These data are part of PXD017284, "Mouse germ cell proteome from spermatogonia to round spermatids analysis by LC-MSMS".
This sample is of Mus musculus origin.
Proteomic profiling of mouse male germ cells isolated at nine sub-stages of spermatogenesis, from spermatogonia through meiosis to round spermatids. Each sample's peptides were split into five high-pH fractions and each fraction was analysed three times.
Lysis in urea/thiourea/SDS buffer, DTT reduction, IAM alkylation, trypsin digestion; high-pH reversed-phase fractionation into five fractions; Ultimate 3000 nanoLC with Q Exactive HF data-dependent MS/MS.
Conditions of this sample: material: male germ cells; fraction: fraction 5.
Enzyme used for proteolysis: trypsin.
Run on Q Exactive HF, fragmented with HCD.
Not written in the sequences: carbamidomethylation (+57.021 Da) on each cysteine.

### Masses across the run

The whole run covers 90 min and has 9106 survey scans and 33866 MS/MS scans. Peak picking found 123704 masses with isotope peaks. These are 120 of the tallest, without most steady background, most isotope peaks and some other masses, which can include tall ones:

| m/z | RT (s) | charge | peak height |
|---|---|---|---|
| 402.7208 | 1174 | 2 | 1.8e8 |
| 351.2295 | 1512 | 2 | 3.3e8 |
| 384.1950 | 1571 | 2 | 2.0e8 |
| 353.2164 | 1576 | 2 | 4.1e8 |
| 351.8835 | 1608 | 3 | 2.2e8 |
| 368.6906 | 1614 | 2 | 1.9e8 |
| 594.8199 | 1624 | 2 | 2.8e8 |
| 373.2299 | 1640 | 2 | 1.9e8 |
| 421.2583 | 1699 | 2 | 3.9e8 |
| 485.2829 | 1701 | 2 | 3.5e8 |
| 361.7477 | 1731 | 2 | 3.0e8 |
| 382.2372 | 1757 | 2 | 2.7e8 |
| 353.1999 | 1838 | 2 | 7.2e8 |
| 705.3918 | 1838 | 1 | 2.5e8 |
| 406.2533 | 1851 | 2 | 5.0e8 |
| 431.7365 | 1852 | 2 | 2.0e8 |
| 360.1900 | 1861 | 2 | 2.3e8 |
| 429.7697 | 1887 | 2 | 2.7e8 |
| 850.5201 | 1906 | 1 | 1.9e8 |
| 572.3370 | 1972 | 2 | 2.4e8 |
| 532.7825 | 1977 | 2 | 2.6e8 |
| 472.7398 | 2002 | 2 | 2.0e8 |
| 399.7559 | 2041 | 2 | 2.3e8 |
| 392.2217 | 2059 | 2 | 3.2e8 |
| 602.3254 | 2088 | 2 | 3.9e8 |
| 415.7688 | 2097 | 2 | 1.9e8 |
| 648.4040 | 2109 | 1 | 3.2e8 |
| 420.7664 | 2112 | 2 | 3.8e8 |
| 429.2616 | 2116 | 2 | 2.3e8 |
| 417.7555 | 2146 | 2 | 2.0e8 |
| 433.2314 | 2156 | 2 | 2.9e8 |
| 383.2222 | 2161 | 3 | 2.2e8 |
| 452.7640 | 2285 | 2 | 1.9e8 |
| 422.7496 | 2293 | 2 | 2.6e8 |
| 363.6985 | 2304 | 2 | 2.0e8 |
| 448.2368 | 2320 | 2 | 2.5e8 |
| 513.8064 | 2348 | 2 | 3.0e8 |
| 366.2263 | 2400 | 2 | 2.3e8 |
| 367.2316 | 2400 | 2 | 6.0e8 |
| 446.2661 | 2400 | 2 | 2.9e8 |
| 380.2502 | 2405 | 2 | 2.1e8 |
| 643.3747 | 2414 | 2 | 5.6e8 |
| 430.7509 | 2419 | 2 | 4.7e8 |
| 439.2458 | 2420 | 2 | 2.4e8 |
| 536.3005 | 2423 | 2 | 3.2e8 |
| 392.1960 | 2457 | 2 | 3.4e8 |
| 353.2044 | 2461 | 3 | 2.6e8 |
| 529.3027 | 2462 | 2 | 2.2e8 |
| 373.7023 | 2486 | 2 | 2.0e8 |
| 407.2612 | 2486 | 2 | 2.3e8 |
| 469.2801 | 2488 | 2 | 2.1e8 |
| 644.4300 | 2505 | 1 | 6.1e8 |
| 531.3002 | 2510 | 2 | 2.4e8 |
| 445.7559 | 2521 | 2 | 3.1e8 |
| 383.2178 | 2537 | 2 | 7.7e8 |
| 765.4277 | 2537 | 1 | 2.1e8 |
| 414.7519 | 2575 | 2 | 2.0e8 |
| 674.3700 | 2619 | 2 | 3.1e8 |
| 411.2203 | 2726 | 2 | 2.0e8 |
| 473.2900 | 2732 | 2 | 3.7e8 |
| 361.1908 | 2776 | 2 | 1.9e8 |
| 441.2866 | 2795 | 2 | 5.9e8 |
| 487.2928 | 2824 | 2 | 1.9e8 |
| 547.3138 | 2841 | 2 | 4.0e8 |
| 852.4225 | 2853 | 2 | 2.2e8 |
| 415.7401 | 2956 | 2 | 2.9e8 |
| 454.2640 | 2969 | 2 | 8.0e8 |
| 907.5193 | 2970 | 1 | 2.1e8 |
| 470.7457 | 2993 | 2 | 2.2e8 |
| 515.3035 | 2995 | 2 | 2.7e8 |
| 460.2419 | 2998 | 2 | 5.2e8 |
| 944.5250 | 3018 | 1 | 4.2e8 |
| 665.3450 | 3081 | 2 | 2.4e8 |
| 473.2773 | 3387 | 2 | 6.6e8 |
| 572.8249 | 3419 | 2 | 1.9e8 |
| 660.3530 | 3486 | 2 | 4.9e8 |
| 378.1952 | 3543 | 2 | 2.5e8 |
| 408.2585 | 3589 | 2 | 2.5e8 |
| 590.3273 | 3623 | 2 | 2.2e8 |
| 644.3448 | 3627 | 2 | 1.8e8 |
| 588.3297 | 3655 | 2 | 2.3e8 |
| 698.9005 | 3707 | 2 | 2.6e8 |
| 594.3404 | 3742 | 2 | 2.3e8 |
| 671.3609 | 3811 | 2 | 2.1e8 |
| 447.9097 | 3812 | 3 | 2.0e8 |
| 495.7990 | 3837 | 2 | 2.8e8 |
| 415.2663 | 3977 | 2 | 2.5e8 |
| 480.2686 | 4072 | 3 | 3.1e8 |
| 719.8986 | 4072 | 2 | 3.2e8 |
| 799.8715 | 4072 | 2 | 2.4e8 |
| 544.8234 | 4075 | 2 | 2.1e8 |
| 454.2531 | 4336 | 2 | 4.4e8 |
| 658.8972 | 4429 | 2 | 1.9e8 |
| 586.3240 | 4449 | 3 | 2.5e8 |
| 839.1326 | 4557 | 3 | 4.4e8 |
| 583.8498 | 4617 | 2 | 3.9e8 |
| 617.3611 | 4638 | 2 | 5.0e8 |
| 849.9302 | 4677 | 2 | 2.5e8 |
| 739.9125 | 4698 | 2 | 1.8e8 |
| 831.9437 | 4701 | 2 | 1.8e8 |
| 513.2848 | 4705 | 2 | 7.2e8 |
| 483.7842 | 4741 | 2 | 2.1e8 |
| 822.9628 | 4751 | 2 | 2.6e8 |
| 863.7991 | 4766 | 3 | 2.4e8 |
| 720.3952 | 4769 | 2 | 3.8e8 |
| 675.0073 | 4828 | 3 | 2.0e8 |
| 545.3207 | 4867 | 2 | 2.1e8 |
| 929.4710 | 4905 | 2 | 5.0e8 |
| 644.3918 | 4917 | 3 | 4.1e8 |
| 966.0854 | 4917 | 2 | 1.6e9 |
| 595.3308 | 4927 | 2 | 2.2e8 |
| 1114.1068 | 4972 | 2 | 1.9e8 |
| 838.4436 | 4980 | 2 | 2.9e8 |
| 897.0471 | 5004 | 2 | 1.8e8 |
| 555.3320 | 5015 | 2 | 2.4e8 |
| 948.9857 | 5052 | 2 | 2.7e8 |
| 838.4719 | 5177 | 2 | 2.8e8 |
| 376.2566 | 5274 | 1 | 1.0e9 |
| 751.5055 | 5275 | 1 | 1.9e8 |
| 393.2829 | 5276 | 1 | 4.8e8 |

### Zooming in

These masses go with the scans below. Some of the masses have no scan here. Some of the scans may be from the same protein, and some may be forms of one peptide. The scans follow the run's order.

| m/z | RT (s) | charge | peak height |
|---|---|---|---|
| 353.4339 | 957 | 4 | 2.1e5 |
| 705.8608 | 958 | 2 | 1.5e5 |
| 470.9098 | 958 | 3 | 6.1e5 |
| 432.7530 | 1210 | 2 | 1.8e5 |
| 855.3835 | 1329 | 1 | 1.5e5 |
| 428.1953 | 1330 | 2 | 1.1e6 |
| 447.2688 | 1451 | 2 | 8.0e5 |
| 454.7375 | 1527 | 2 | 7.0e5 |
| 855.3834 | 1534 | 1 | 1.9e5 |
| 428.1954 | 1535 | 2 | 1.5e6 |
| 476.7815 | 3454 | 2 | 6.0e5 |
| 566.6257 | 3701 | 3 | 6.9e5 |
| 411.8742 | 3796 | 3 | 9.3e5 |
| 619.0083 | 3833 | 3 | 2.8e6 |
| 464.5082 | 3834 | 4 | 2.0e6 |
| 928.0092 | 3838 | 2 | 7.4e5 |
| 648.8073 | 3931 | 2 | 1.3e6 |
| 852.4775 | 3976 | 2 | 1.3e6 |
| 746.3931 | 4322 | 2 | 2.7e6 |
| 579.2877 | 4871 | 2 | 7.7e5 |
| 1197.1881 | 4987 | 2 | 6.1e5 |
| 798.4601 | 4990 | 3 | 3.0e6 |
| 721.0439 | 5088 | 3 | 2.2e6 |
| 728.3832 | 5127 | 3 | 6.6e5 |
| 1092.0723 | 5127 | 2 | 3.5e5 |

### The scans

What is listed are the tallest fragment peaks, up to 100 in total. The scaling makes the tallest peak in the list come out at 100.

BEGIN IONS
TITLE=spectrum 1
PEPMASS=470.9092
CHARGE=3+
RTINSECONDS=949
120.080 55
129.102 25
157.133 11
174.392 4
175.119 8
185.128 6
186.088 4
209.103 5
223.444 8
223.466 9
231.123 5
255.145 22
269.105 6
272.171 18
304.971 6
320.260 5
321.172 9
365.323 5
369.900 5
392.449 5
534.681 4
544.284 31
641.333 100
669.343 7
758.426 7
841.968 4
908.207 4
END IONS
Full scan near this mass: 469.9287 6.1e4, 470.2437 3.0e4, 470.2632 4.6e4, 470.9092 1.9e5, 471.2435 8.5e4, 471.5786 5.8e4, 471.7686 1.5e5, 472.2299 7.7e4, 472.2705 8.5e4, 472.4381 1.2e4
Peak annotations:
m/z 175.119: y1
m/z 272.171: y2
m/z 544.284: y5
m/z 641.333: y6
m/z 321.172: y6++
m/z 669.343: b6
m/z 255.145: y2-NH3
m/z 186.088: int. AN
m/z 209.103: int. HA
m/z 120.080: imm. F
Peptide call: KHAANFTPSGQPR
Conf.: fairly high
From: WD repeat-containing protein 74 (Wdr74, Q8VCG3)

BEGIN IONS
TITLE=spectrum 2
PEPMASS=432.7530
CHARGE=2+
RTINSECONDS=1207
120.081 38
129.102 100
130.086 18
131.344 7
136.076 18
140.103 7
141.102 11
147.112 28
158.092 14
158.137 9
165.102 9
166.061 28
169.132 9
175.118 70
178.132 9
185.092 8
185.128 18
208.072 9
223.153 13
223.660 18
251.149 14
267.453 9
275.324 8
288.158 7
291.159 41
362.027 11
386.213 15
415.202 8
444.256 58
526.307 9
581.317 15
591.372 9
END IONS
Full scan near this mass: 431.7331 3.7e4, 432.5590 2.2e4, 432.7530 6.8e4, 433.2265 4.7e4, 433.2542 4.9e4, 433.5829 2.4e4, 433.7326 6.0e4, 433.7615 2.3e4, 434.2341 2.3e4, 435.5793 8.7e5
Peak annotations: no ion series assigned
Peptide call: unidentified

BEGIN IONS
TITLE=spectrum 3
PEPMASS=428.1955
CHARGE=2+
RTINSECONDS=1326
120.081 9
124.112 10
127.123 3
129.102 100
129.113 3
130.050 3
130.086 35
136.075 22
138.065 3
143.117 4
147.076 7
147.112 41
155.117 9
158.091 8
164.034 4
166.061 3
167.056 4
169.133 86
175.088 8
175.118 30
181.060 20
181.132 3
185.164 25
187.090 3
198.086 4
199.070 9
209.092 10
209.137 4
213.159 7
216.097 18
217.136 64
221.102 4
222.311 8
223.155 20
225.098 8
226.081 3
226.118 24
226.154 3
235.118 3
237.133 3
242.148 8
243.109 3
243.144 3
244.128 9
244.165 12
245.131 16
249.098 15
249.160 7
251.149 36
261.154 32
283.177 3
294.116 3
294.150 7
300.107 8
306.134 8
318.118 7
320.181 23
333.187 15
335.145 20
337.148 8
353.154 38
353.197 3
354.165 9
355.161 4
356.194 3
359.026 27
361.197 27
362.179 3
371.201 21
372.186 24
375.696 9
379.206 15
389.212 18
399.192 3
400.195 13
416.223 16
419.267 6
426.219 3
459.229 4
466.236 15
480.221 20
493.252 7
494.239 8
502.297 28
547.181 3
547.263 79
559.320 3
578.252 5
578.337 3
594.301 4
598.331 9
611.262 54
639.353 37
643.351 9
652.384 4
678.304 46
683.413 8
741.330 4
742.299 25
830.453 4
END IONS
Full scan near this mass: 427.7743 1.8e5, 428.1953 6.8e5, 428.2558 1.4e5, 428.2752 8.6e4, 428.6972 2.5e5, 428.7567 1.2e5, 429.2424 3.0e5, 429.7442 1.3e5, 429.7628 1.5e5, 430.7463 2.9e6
Peak annotations:
m/z 175.118: y1
m/z 333.187: y3
m/z 480.221: y4
m/z 611.262: y5
m/z 306.134: y5++
m/z 742.299: y6
m/z 245.131: b2
m/z 158.091: y1-NH3
m/z 416.223: y4-CH4SO
m/z 547.263: y5-CH4SO
m/z 678.304: y6-CH4SO
m/z 217.136: a2
m/z 129.113: imm. R
Peptide call: IMMM[Oxidation]GTR
Conf.: high
From: Ubiquitin-like domain-containing CTD phosphatase 1 (Ublcp1, Q8BGR9)

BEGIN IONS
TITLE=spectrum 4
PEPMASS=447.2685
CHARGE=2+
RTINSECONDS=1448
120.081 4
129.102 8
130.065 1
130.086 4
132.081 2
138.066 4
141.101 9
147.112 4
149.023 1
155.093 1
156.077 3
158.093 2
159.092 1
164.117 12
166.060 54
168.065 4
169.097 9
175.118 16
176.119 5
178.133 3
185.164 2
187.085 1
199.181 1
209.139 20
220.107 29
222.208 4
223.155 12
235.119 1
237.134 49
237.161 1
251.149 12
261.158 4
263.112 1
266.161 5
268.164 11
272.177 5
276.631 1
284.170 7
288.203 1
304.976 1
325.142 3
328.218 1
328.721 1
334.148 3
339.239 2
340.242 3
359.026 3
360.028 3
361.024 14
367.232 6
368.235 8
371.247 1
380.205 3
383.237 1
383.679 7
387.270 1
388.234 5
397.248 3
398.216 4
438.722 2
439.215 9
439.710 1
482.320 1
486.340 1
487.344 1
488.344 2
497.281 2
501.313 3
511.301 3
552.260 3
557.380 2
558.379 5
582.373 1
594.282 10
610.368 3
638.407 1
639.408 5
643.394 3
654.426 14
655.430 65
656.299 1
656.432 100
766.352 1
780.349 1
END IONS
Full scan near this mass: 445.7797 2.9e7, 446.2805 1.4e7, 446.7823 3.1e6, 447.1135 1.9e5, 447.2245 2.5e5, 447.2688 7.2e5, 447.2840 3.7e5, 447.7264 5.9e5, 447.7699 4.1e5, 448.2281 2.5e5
Peak annotations:
m/z 147.112: y1
m/z 284.170: y2
m/z 383.237: y3
m/z 643.394: y5
m/z 251.149: b2
m/z 398.216: b3
m/z 511.301: b4
m/z 610.368: b5
m/z 129.102: y1-H2O
m/z 130.086: y1-NH3
m/z 266.161: y2-H2O
m/z 380.205: b3-H2O
m/z 223.155: a2
m/z 582.373: a5
m/z 120.081: imm. F
Peptide call: HLFIVHK
Conf.: fairly high
From: Zinc finger protein 532 (Znf532, Q6NXK2) (or a close relative)

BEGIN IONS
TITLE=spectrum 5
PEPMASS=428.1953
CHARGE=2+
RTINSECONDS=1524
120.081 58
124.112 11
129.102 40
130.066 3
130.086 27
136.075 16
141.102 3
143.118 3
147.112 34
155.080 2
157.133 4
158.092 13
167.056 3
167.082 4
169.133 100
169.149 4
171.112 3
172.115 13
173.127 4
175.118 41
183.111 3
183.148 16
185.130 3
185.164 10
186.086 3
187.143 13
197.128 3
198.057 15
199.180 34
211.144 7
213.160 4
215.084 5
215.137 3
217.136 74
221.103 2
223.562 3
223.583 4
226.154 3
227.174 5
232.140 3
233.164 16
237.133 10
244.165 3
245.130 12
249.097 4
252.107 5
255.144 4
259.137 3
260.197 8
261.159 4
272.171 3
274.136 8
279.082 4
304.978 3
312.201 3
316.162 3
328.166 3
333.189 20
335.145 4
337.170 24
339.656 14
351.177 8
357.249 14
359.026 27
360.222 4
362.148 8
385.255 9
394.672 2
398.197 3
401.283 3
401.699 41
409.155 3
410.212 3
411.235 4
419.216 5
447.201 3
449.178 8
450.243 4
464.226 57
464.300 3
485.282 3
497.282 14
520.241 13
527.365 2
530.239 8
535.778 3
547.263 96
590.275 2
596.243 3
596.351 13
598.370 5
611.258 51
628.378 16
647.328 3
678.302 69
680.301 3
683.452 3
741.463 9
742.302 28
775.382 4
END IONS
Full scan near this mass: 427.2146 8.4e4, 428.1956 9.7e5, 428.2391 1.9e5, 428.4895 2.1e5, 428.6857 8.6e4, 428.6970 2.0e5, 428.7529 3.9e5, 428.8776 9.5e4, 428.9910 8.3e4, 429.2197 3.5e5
Same precursor as scan 3, but 3 min later. A modification may sit on another residue here, which would move the fragments between the two sites. Shared peaks include that scan's b2, y1, y3, y5 and y6.
Peak annotations:
m/z 175.118: y1
m/z 333.189: y3
m/z 464.226: y4
m/z 611.258: y5
m/z 742.302: y6
m/z 245.130: b2
m/z 158.092: y1-NH3
m/z 259.137: y2-NH3
m/z 316.162: y3-NH3
m/z 447.201: y4-NH3
m/z 547.263: y5-CH4SO
m/z 678.302: y6-CH4SO
m/z 328.166: b3-CH4SO
m/z 217.136: a2
Peptide call: IMM[Oxidation]MGTR
Conf.: high
From: Ubiquitin-like domain-containing CTD phosphatase 1 (Ublcp1, Q8BGR9)

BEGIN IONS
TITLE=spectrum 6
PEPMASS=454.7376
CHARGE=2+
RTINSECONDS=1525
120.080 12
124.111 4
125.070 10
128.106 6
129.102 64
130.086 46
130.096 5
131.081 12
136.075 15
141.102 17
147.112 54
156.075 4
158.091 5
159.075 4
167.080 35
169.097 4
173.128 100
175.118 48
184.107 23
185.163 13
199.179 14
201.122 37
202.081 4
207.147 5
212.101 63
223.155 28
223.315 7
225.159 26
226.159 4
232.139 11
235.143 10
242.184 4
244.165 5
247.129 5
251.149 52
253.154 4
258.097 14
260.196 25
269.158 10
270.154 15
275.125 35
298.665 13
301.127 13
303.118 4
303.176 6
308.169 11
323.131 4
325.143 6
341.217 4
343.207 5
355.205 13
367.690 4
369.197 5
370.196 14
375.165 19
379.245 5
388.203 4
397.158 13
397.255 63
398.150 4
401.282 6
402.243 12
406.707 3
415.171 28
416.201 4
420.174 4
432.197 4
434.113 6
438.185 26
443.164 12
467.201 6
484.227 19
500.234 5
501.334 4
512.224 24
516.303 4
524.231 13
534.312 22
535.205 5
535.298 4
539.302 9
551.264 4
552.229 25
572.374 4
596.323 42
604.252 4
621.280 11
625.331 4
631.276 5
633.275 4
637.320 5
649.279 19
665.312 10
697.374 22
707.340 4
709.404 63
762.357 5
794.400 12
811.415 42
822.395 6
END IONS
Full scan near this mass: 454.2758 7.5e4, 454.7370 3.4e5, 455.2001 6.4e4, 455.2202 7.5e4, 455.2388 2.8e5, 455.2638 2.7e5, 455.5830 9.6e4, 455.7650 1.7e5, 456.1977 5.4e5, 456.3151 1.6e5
Peak annotations:
m/z 147.112: y1
m/z 260.196: y2
m/z 397.255: y3
m/z 534.312: y4
m/z 375.165: b3
m/z 512.224: b4
m/z 649.279: b5
m/z 325.143: b5++
m/z 762.357: b6
m/z 129.102: y1-H2O
m/z 130.086: y1-NH3
m/z 242.184: y2-H2O
m/z 379.245: y3-H2O
m/z 516.303: y4-H2O
m/z 631.276: b5-H2O
m/z 484.227: a4
Peptide call: SWTHHIK
Conf.: fairly high
From: Pleckstrin homology domain-containing family G member 3 (Plekhg3, Q4VAC9)

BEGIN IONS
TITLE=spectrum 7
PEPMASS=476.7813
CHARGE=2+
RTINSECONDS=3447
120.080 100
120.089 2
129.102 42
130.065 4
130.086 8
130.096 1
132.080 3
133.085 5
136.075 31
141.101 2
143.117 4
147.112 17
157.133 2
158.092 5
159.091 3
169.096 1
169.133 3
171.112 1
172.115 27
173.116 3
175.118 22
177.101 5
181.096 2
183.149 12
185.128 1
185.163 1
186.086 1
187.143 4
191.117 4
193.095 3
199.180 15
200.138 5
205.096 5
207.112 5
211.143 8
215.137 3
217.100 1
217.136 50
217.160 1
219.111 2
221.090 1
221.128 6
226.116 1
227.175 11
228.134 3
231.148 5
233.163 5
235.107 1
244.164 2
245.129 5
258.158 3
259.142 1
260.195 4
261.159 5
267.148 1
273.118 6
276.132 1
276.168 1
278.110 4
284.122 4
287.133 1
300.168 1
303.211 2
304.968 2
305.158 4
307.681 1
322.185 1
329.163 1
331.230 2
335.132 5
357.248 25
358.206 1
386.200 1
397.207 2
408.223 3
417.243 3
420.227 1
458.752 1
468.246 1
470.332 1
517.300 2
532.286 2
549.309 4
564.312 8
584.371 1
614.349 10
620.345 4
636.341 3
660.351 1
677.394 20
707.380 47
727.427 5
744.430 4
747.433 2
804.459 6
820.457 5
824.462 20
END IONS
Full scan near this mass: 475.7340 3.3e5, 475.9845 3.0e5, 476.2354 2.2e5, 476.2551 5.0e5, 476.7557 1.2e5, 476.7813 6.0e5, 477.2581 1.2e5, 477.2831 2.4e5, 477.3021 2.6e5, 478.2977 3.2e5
Peak annotations:
m/z 175.118: y1
m/z 417.243: y3
m/z 564.312: y4
m/z 677.394: y5
m/z 824.462: y6
m/z 276.168: b2
m/z 158.092: y1-NH3
m/z 287.133: y2-NH3
m/z 258.158: b2-H2O
m/z 259.142: b2-NH3
m/z 408.223: int. FLF
m/z 120.080: imm. F
Peptide call: KFLFLER
Conf.: high
From: Zinc finger protein 655 (Znf655, Q9CZP3)

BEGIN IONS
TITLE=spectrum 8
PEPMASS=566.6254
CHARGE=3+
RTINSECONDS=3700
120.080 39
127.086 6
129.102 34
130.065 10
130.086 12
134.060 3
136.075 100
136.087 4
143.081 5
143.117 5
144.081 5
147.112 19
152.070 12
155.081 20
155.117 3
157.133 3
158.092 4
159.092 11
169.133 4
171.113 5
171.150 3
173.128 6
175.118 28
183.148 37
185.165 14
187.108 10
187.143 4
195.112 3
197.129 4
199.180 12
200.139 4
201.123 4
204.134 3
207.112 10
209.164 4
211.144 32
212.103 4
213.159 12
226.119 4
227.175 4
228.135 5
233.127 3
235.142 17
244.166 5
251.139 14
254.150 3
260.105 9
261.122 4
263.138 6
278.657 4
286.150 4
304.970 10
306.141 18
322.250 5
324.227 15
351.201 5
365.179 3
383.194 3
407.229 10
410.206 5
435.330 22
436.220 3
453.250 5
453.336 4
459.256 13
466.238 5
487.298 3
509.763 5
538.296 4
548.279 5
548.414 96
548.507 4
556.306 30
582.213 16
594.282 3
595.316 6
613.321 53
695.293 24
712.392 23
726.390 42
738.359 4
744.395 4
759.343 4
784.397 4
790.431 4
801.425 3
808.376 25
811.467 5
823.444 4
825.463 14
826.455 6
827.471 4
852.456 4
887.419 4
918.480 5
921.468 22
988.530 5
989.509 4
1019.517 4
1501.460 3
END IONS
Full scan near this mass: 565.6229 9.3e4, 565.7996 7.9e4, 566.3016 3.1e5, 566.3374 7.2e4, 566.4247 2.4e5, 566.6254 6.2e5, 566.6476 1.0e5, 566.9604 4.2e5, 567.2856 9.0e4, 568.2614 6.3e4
Peak annotations:
m/z 147.112: y1
m/z 204.134: y2
m/z 459.256: y5
m/z 556.306: y6
m/z 278.657: y6++
m/z 613.321: y7
m/z 712.392: y8
m/z 811.467: y9
m/z 260.105: b3
m/z 887.419: b9
m/z 129.102: y1-H2O
m/z 130.086: y1-NH3
m/z 187.108: y2-NH3
m/z 538.296: y6-H2O
m/z 595.316: y7-H2O
m/z 738.359: b8-H2O
Peptide call: AGMQPGLTMVVGPPGTGK
Conf.: fairly high
From: RNA helicase aquarius (Aqr, Q8CFQ3)
Probable co-eluting peptide: AAYVLFYQR, charge 2, m/z 565.80; its peaks: b2 143.081, y1 175.118, b3 306.141, y3 466.238, y5 726.390, y6 825.463

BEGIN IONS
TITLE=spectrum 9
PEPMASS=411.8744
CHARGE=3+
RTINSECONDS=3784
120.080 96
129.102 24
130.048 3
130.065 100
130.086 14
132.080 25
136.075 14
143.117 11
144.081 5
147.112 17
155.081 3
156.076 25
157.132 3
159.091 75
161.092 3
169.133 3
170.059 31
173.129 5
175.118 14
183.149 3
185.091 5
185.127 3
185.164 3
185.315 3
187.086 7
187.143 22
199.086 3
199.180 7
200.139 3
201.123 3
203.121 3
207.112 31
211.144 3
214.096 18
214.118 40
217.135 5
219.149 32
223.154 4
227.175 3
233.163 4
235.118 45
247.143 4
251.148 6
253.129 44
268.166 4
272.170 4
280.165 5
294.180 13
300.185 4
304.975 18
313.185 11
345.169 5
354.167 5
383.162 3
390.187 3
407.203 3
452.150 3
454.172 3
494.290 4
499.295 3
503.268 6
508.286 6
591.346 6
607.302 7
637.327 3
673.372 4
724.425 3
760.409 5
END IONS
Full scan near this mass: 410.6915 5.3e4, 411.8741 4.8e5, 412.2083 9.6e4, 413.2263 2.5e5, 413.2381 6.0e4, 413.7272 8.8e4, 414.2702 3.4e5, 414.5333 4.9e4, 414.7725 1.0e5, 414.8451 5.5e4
Peak annotations:
m/z 156.076: y1
m/z 253.129: y2
m/z 390.187: y3
m/z 503.268: y4
m/z 673.372: y6
m/z 760.409: y7
m/z 235.118: y2-H2O
m/z 345.169: a2
m/z 159.091: imm. W
Peptide call: WWTSGILHPH
Conf.: medium
From: Acyl-Coenzyme A dehydrogenase family, member 12 (Acad12, D3Z7X0), if the peptide is right

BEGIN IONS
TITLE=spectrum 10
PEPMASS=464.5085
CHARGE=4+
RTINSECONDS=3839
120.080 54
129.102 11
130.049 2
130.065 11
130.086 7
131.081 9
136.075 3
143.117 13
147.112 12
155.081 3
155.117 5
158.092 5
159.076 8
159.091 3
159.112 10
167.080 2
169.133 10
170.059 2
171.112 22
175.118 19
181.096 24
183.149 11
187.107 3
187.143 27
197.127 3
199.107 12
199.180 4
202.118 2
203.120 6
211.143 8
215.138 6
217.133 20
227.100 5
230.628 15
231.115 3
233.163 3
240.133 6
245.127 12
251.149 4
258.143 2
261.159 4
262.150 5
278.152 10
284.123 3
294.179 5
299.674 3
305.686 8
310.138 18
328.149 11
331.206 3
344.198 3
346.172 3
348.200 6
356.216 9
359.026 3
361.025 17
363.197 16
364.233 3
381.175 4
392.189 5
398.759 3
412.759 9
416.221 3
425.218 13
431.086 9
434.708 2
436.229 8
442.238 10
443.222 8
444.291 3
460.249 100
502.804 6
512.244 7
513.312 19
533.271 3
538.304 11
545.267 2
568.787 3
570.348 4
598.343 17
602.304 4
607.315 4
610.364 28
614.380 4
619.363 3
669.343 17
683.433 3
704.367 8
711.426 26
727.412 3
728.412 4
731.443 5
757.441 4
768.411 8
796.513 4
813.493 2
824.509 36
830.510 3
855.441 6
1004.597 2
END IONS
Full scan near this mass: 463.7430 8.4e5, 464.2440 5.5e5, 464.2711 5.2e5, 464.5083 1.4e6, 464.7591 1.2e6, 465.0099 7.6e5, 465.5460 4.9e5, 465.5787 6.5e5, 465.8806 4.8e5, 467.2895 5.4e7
Peak annotations:
m/z 175.118: y1
m/z 262.150: y2
m/z 363.197: y3
m/z 460.249: y4
m/z 230.628: y4++
m/z 607.315: y5
m/z 704.367: y6
m/z 211.143: b2
m/z 348.200: b3
m/z 598.343: b5
m/z 299.674: b5++
m/z 711.426: b6
m/z 356.216: b6++
m/z 824.509: b7
m/z 412.759: b7++
m/z 158.092: y1-NH3
m/z 346.172: y3-NH3
m/z 442.238: y4-H2O
m/z 443.222: y4-NH3
m/z 1004.597: b9-H2O
m/z 502.804: b9-H2O++
m/z 183.149: a2
m/z 570.348: a5
m/z 683.433: a6
m/z 796.513: a7
m/z 171.112: int. PT-CO
m/z 181.096: int. PT-H2O
m/z 199.107: int. PT
m/z 217.133: int. PF-CO
m/z 227.100: int. EP
m/z 245.127: int. PF
m/z 251.149: int. LH
m/z 310.138: int. PTE-H2O
m/z 328.149: int. PTE
m/z 364.233: int. LHL
m/z 120.080: imm. F
Peptide call: PLHLHIIPTEPFPTSR
Conf.: high
From: RNA helicase aquarius (Aqr, Q8CFQ3)

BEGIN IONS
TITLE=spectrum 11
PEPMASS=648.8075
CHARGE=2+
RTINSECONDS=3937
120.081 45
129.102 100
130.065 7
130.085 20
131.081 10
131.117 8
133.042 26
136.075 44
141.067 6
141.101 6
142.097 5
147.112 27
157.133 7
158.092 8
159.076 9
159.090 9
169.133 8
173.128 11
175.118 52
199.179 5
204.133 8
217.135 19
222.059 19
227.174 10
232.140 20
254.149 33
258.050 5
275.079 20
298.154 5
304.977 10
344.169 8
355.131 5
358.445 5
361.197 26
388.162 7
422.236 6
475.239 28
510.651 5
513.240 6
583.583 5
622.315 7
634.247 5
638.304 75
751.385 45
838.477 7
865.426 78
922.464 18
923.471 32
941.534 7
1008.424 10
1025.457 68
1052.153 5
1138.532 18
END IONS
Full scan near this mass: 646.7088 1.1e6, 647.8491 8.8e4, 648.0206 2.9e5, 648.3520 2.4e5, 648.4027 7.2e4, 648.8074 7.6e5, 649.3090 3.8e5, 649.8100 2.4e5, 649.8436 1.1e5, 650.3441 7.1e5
Peak annotations:
m/z 175.118: y1
m/z 361.197: y2
m/z 475.239: y3
m/z 638.304: y4
m/z 751.385: y5
m/z 865.426: y6
m/z 1025.457: y7
m/z 1138.532: y8
m/z 159.076: b2
m/z 158.092: y1-NH3
m/z 344.169: y2-NH3
m/z 1008.424: y7-NH3
m/z 141.067: b2-H2O
m/z 254.149: b3-H2O
m/z 131.081: a2
m/z 275.079: int. CN
m/z 388.162: int. LCN
m/z 133.042: imm. C(cam)
m/z 136.075: imm. Y
m/z 159.090: imm. W
Peptide call: ASLCNLYNWR
Conf.: high
From: RNA helicase aquarius (Aqr, Q8CFQ3)

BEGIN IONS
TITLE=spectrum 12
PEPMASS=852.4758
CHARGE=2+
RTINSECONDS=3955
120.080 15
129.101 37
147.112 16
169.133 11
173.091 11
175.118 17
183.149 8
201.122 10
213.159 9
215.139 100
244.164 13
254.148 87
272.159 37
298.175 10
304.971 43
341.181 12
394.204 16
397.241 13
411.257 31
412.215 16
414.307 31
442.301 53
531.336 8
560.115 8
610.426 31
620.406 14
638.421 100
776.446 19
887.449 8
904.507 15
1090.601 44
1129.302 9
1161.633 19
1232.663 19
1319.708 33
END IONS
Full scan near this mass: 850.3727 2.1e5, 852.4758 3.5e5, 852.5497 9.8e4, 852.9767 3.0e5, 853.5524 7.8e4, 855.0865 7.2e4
Peak annotations:
m/z 147.112: y1
m/z 776.446: y8
m/z 904.507: y9
m/z 1090.601: y11
m/z 1161.633: y12
m/z 1232.663: y13
m/z 1319.708: y14
m/z 173.091: b2
m/z 272.159: b3
m/z 129.101: y1-H2O
m/z 254.148: b3-H2O
m/z 244.164: a3
Peptide call: ATVISAASVQSASSAIIK
Conf.: high
From: Zinc finger protein 532 (Znf532, Q6NXK2)

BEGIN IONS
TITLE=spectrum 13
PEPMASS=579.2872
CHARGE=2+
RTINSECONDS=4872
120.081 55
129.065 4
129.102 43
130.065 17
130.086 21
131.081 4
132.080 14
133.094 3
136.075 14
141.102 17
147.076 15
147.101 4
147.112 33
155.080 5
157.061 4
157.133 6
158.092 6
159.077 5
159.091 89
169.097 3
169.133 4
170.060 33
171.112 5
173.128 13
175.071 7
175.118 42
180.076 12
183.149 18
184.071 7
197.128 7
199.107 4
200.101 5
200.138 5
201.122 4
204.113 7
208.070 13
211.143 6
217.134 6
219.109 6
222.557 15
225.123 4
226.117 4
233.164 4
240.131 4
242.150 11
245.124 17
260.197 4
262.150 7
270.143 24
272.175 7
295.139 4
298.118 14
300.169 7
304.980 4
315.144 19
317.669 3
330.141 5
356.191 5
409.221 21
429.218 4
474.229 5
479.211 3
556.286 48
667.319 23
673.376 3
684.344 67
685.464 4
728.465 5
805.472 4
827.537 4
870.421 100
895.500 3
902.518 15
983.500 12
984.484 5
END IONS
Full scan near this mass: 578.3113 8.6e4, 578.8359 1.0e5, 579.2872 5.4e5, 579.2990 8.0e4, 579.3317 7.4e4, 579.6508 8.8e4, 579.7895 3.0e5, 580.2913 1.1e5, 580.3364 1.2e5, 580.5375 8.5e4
Peak annotations:
m/z 175.118: y1
m/z 262.150: y2
m/z 409.221: y3
m/z 556.286: y4
m/z 684.344: y5
m/z 870.421: y6
m/z 983.500: y7
m/z 175.071: b2
m/z 474.229: b4
m/z 158.092: y1-NH3
m/z 245.124: y2-NH3
m/z 667.319: y5-NH3
m/z 157.061: b2-H2O
m/z 270.143: b3-H2O
m/z 147.076: a2
m/z 173.128: int. SI-CO
m/z 201.122: int. SI
m/z 272.175: int. IW-CO
m/z 300.169: int. IW
m/z 315.144: int. WQ
m/z 120.081: imm. F
m/z 159.091: imm. W
Peptide call: SSIWQFFSR
Conf.: high
From: C-Jun-amino-terminal kinase-interacting protein 4 (Spag9, Q58A65)

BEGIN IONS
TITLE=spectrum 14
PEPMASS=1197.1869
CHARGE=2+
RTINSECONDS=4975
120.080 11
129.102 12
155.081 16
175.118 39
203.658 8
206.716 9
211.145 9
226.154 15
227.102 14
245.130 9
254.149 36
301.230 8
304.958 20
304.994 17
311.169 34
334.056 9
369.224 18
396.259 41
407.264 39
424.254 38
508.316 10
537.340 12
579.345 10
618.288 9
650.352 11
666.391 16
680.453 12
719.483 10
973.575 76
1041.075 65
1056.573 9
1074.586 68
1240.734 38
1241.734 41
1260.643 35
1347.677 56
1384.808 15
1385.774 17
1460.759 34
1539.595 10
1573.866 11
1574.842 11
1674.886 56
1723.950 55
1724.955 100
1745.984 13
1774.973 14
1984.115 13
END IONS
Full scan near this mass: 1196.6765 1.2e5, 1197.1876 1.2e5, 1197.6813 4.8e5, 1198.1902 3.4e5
Peak annotations:
m/z 175.118: y1
m/z 1074.586: y9
m/z 1260.643: y11
m/z 1347.677: y12
m/z 1460.759: y13
m/z 1573.866: y14
m/z 1674.886: y15
m/z 1984.115: y18
m/z 1041.075: y19++
m/z 719.483: b7
m/z 1056.573: y9-H2O
m/z 407.264: int. PPLV
Peptide call: KLAPPLVTLLSGEPEVQYVALR
Conf.: fairly high
From: AP-2 complex subunit beta (Ap2b1, Q9DBG3)

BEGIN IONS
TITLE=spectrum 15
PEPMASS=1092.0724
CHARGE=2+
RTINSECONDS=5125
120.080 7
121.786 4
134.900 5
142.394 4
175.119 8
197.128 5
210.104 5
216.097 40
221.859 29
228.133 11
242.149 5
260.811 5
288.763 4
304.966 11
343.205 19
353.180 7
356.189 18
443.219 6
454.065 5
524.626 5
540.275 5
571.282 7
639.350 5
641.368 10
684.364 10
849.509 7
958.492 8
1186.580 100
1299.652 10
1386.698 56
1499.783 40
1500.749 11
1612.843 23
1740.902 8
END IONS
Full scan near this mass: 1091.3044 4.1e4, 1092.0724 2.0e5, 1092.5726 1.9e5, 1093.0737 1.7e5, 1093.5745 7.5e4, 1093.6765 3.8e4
Peak annotations:
m/z 175.119: y1
m/z 343.205: y3
m/z 641.368: y6
m/z 958.492: y8
m/z 1186.580: y10
m/z 1299.652: y11
m/z 1386.698: y12
m/z 1499.783: y13
m/z 1612.843: y14
m/z 1740.902: y15
m/z 216.097: b2
m/z 443.219: b4
m/z 571.282: b5
m/z 684.364: b6
m/z 228.133: int. QV
m/z 242.149: int. QL
m/z 356.189: int. QVQ
Peptide call: SQVQQLISLPMWMGLQPAR
Conf.: high
From: RNA helicase aquarius (Aqr, Q8CFQ3)

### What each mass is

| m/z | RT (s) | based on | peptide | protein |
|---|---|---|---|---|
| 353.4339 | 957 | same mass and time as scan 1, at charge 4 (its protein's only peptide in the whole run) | KHAANFTPSGQPR | Wdr74 (rests on one peptide) |
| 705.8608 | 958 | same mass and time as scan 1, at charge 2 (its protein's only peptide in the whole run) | KHAANFTPSGQPR | Wdr74 (rests on one peptide) |
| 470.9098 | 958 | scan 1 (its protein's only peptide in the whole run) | KHAANFTPSGQPR | Wdr74 (rests on one peptide) |
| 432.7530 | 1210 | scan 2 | not assigned | - |
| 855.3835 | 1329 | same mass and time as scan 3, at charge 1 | IMMM[Oxidation]GTR | Ublcp1 |
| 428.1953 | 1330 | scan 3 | IMMM[Oxidation]GTR | Ublcp1 |
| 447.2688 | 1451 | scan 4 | HLFIVHK | Znf532 (or a close relative) |
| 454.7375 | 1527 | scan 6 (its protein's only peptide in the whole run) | SWTHHIK | Plekhg3 (rests on one peptide) |
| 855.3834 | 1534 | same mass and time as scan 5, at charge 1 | IMM[Oxidation]MGTR | Ublcp1 |
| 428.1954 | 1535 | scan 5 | IMM[Oxidation]MGTR | Ublcp1 |
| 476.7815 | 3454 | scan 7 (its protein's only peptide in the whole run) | KFLFLER | Znf655 (rests on one peptide) |
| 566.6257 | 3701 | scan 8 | AGMQPGLTMVVGPPGTGK | Aqr |
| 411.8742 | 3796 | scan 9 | WWTSGILHPH (uncertain) | Acad12, if the peptide is right |
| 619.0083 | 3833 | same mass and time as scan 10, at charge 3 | PLHLHIIPTEPFPTSR | Aqr |
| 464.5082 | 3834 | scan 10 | PLHLHIIPTEPFPTSR | Aqr |
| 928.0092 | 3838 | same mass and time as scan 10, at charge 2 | PLHLHIIPTEPFPTSR | Aqr |
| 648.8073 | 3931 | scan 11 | ASLCNLYNWR | Aqr |
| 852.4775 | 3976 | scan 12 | ATVISAASVQSASSAIIK | Znf532 |
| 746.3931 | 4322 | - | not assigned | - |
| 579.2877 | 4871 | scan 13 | SSIWQFFSR | Spag9 |
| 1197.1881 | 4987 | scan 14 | KLAPPLVTLLSGEPEVQYVALR | Ap2b1 |
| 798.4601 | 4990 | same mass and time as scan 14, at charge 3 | KLAPPLVTLLSGEPEVQYVALR | Ap2b1 |
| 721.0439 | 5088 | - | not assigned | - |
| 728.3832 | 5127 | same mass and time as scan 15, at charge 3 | SQVQQLISLPMWMGLQPAR | Aqr |
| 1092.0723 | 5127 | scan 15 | SQVQQLISLPMWMGLQPAR | Aqr |

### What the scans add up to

- Scans 4 and 12: 2 peptides of Zinc finger protein 532 (Znf532, Q6NXK2). These scans cover residues 477-494 and 956-962 of its 1036 residues. 1 of the peptides could also come from a close relative.
- Scans 8, 10, 11 and 15: 4 peptides of RNA helicase aquarius (Aqr, Q8CFQ3). These scans cover residues 164-182, 812-829, 1145-1154 and 1331-1346 of its 1481 residues.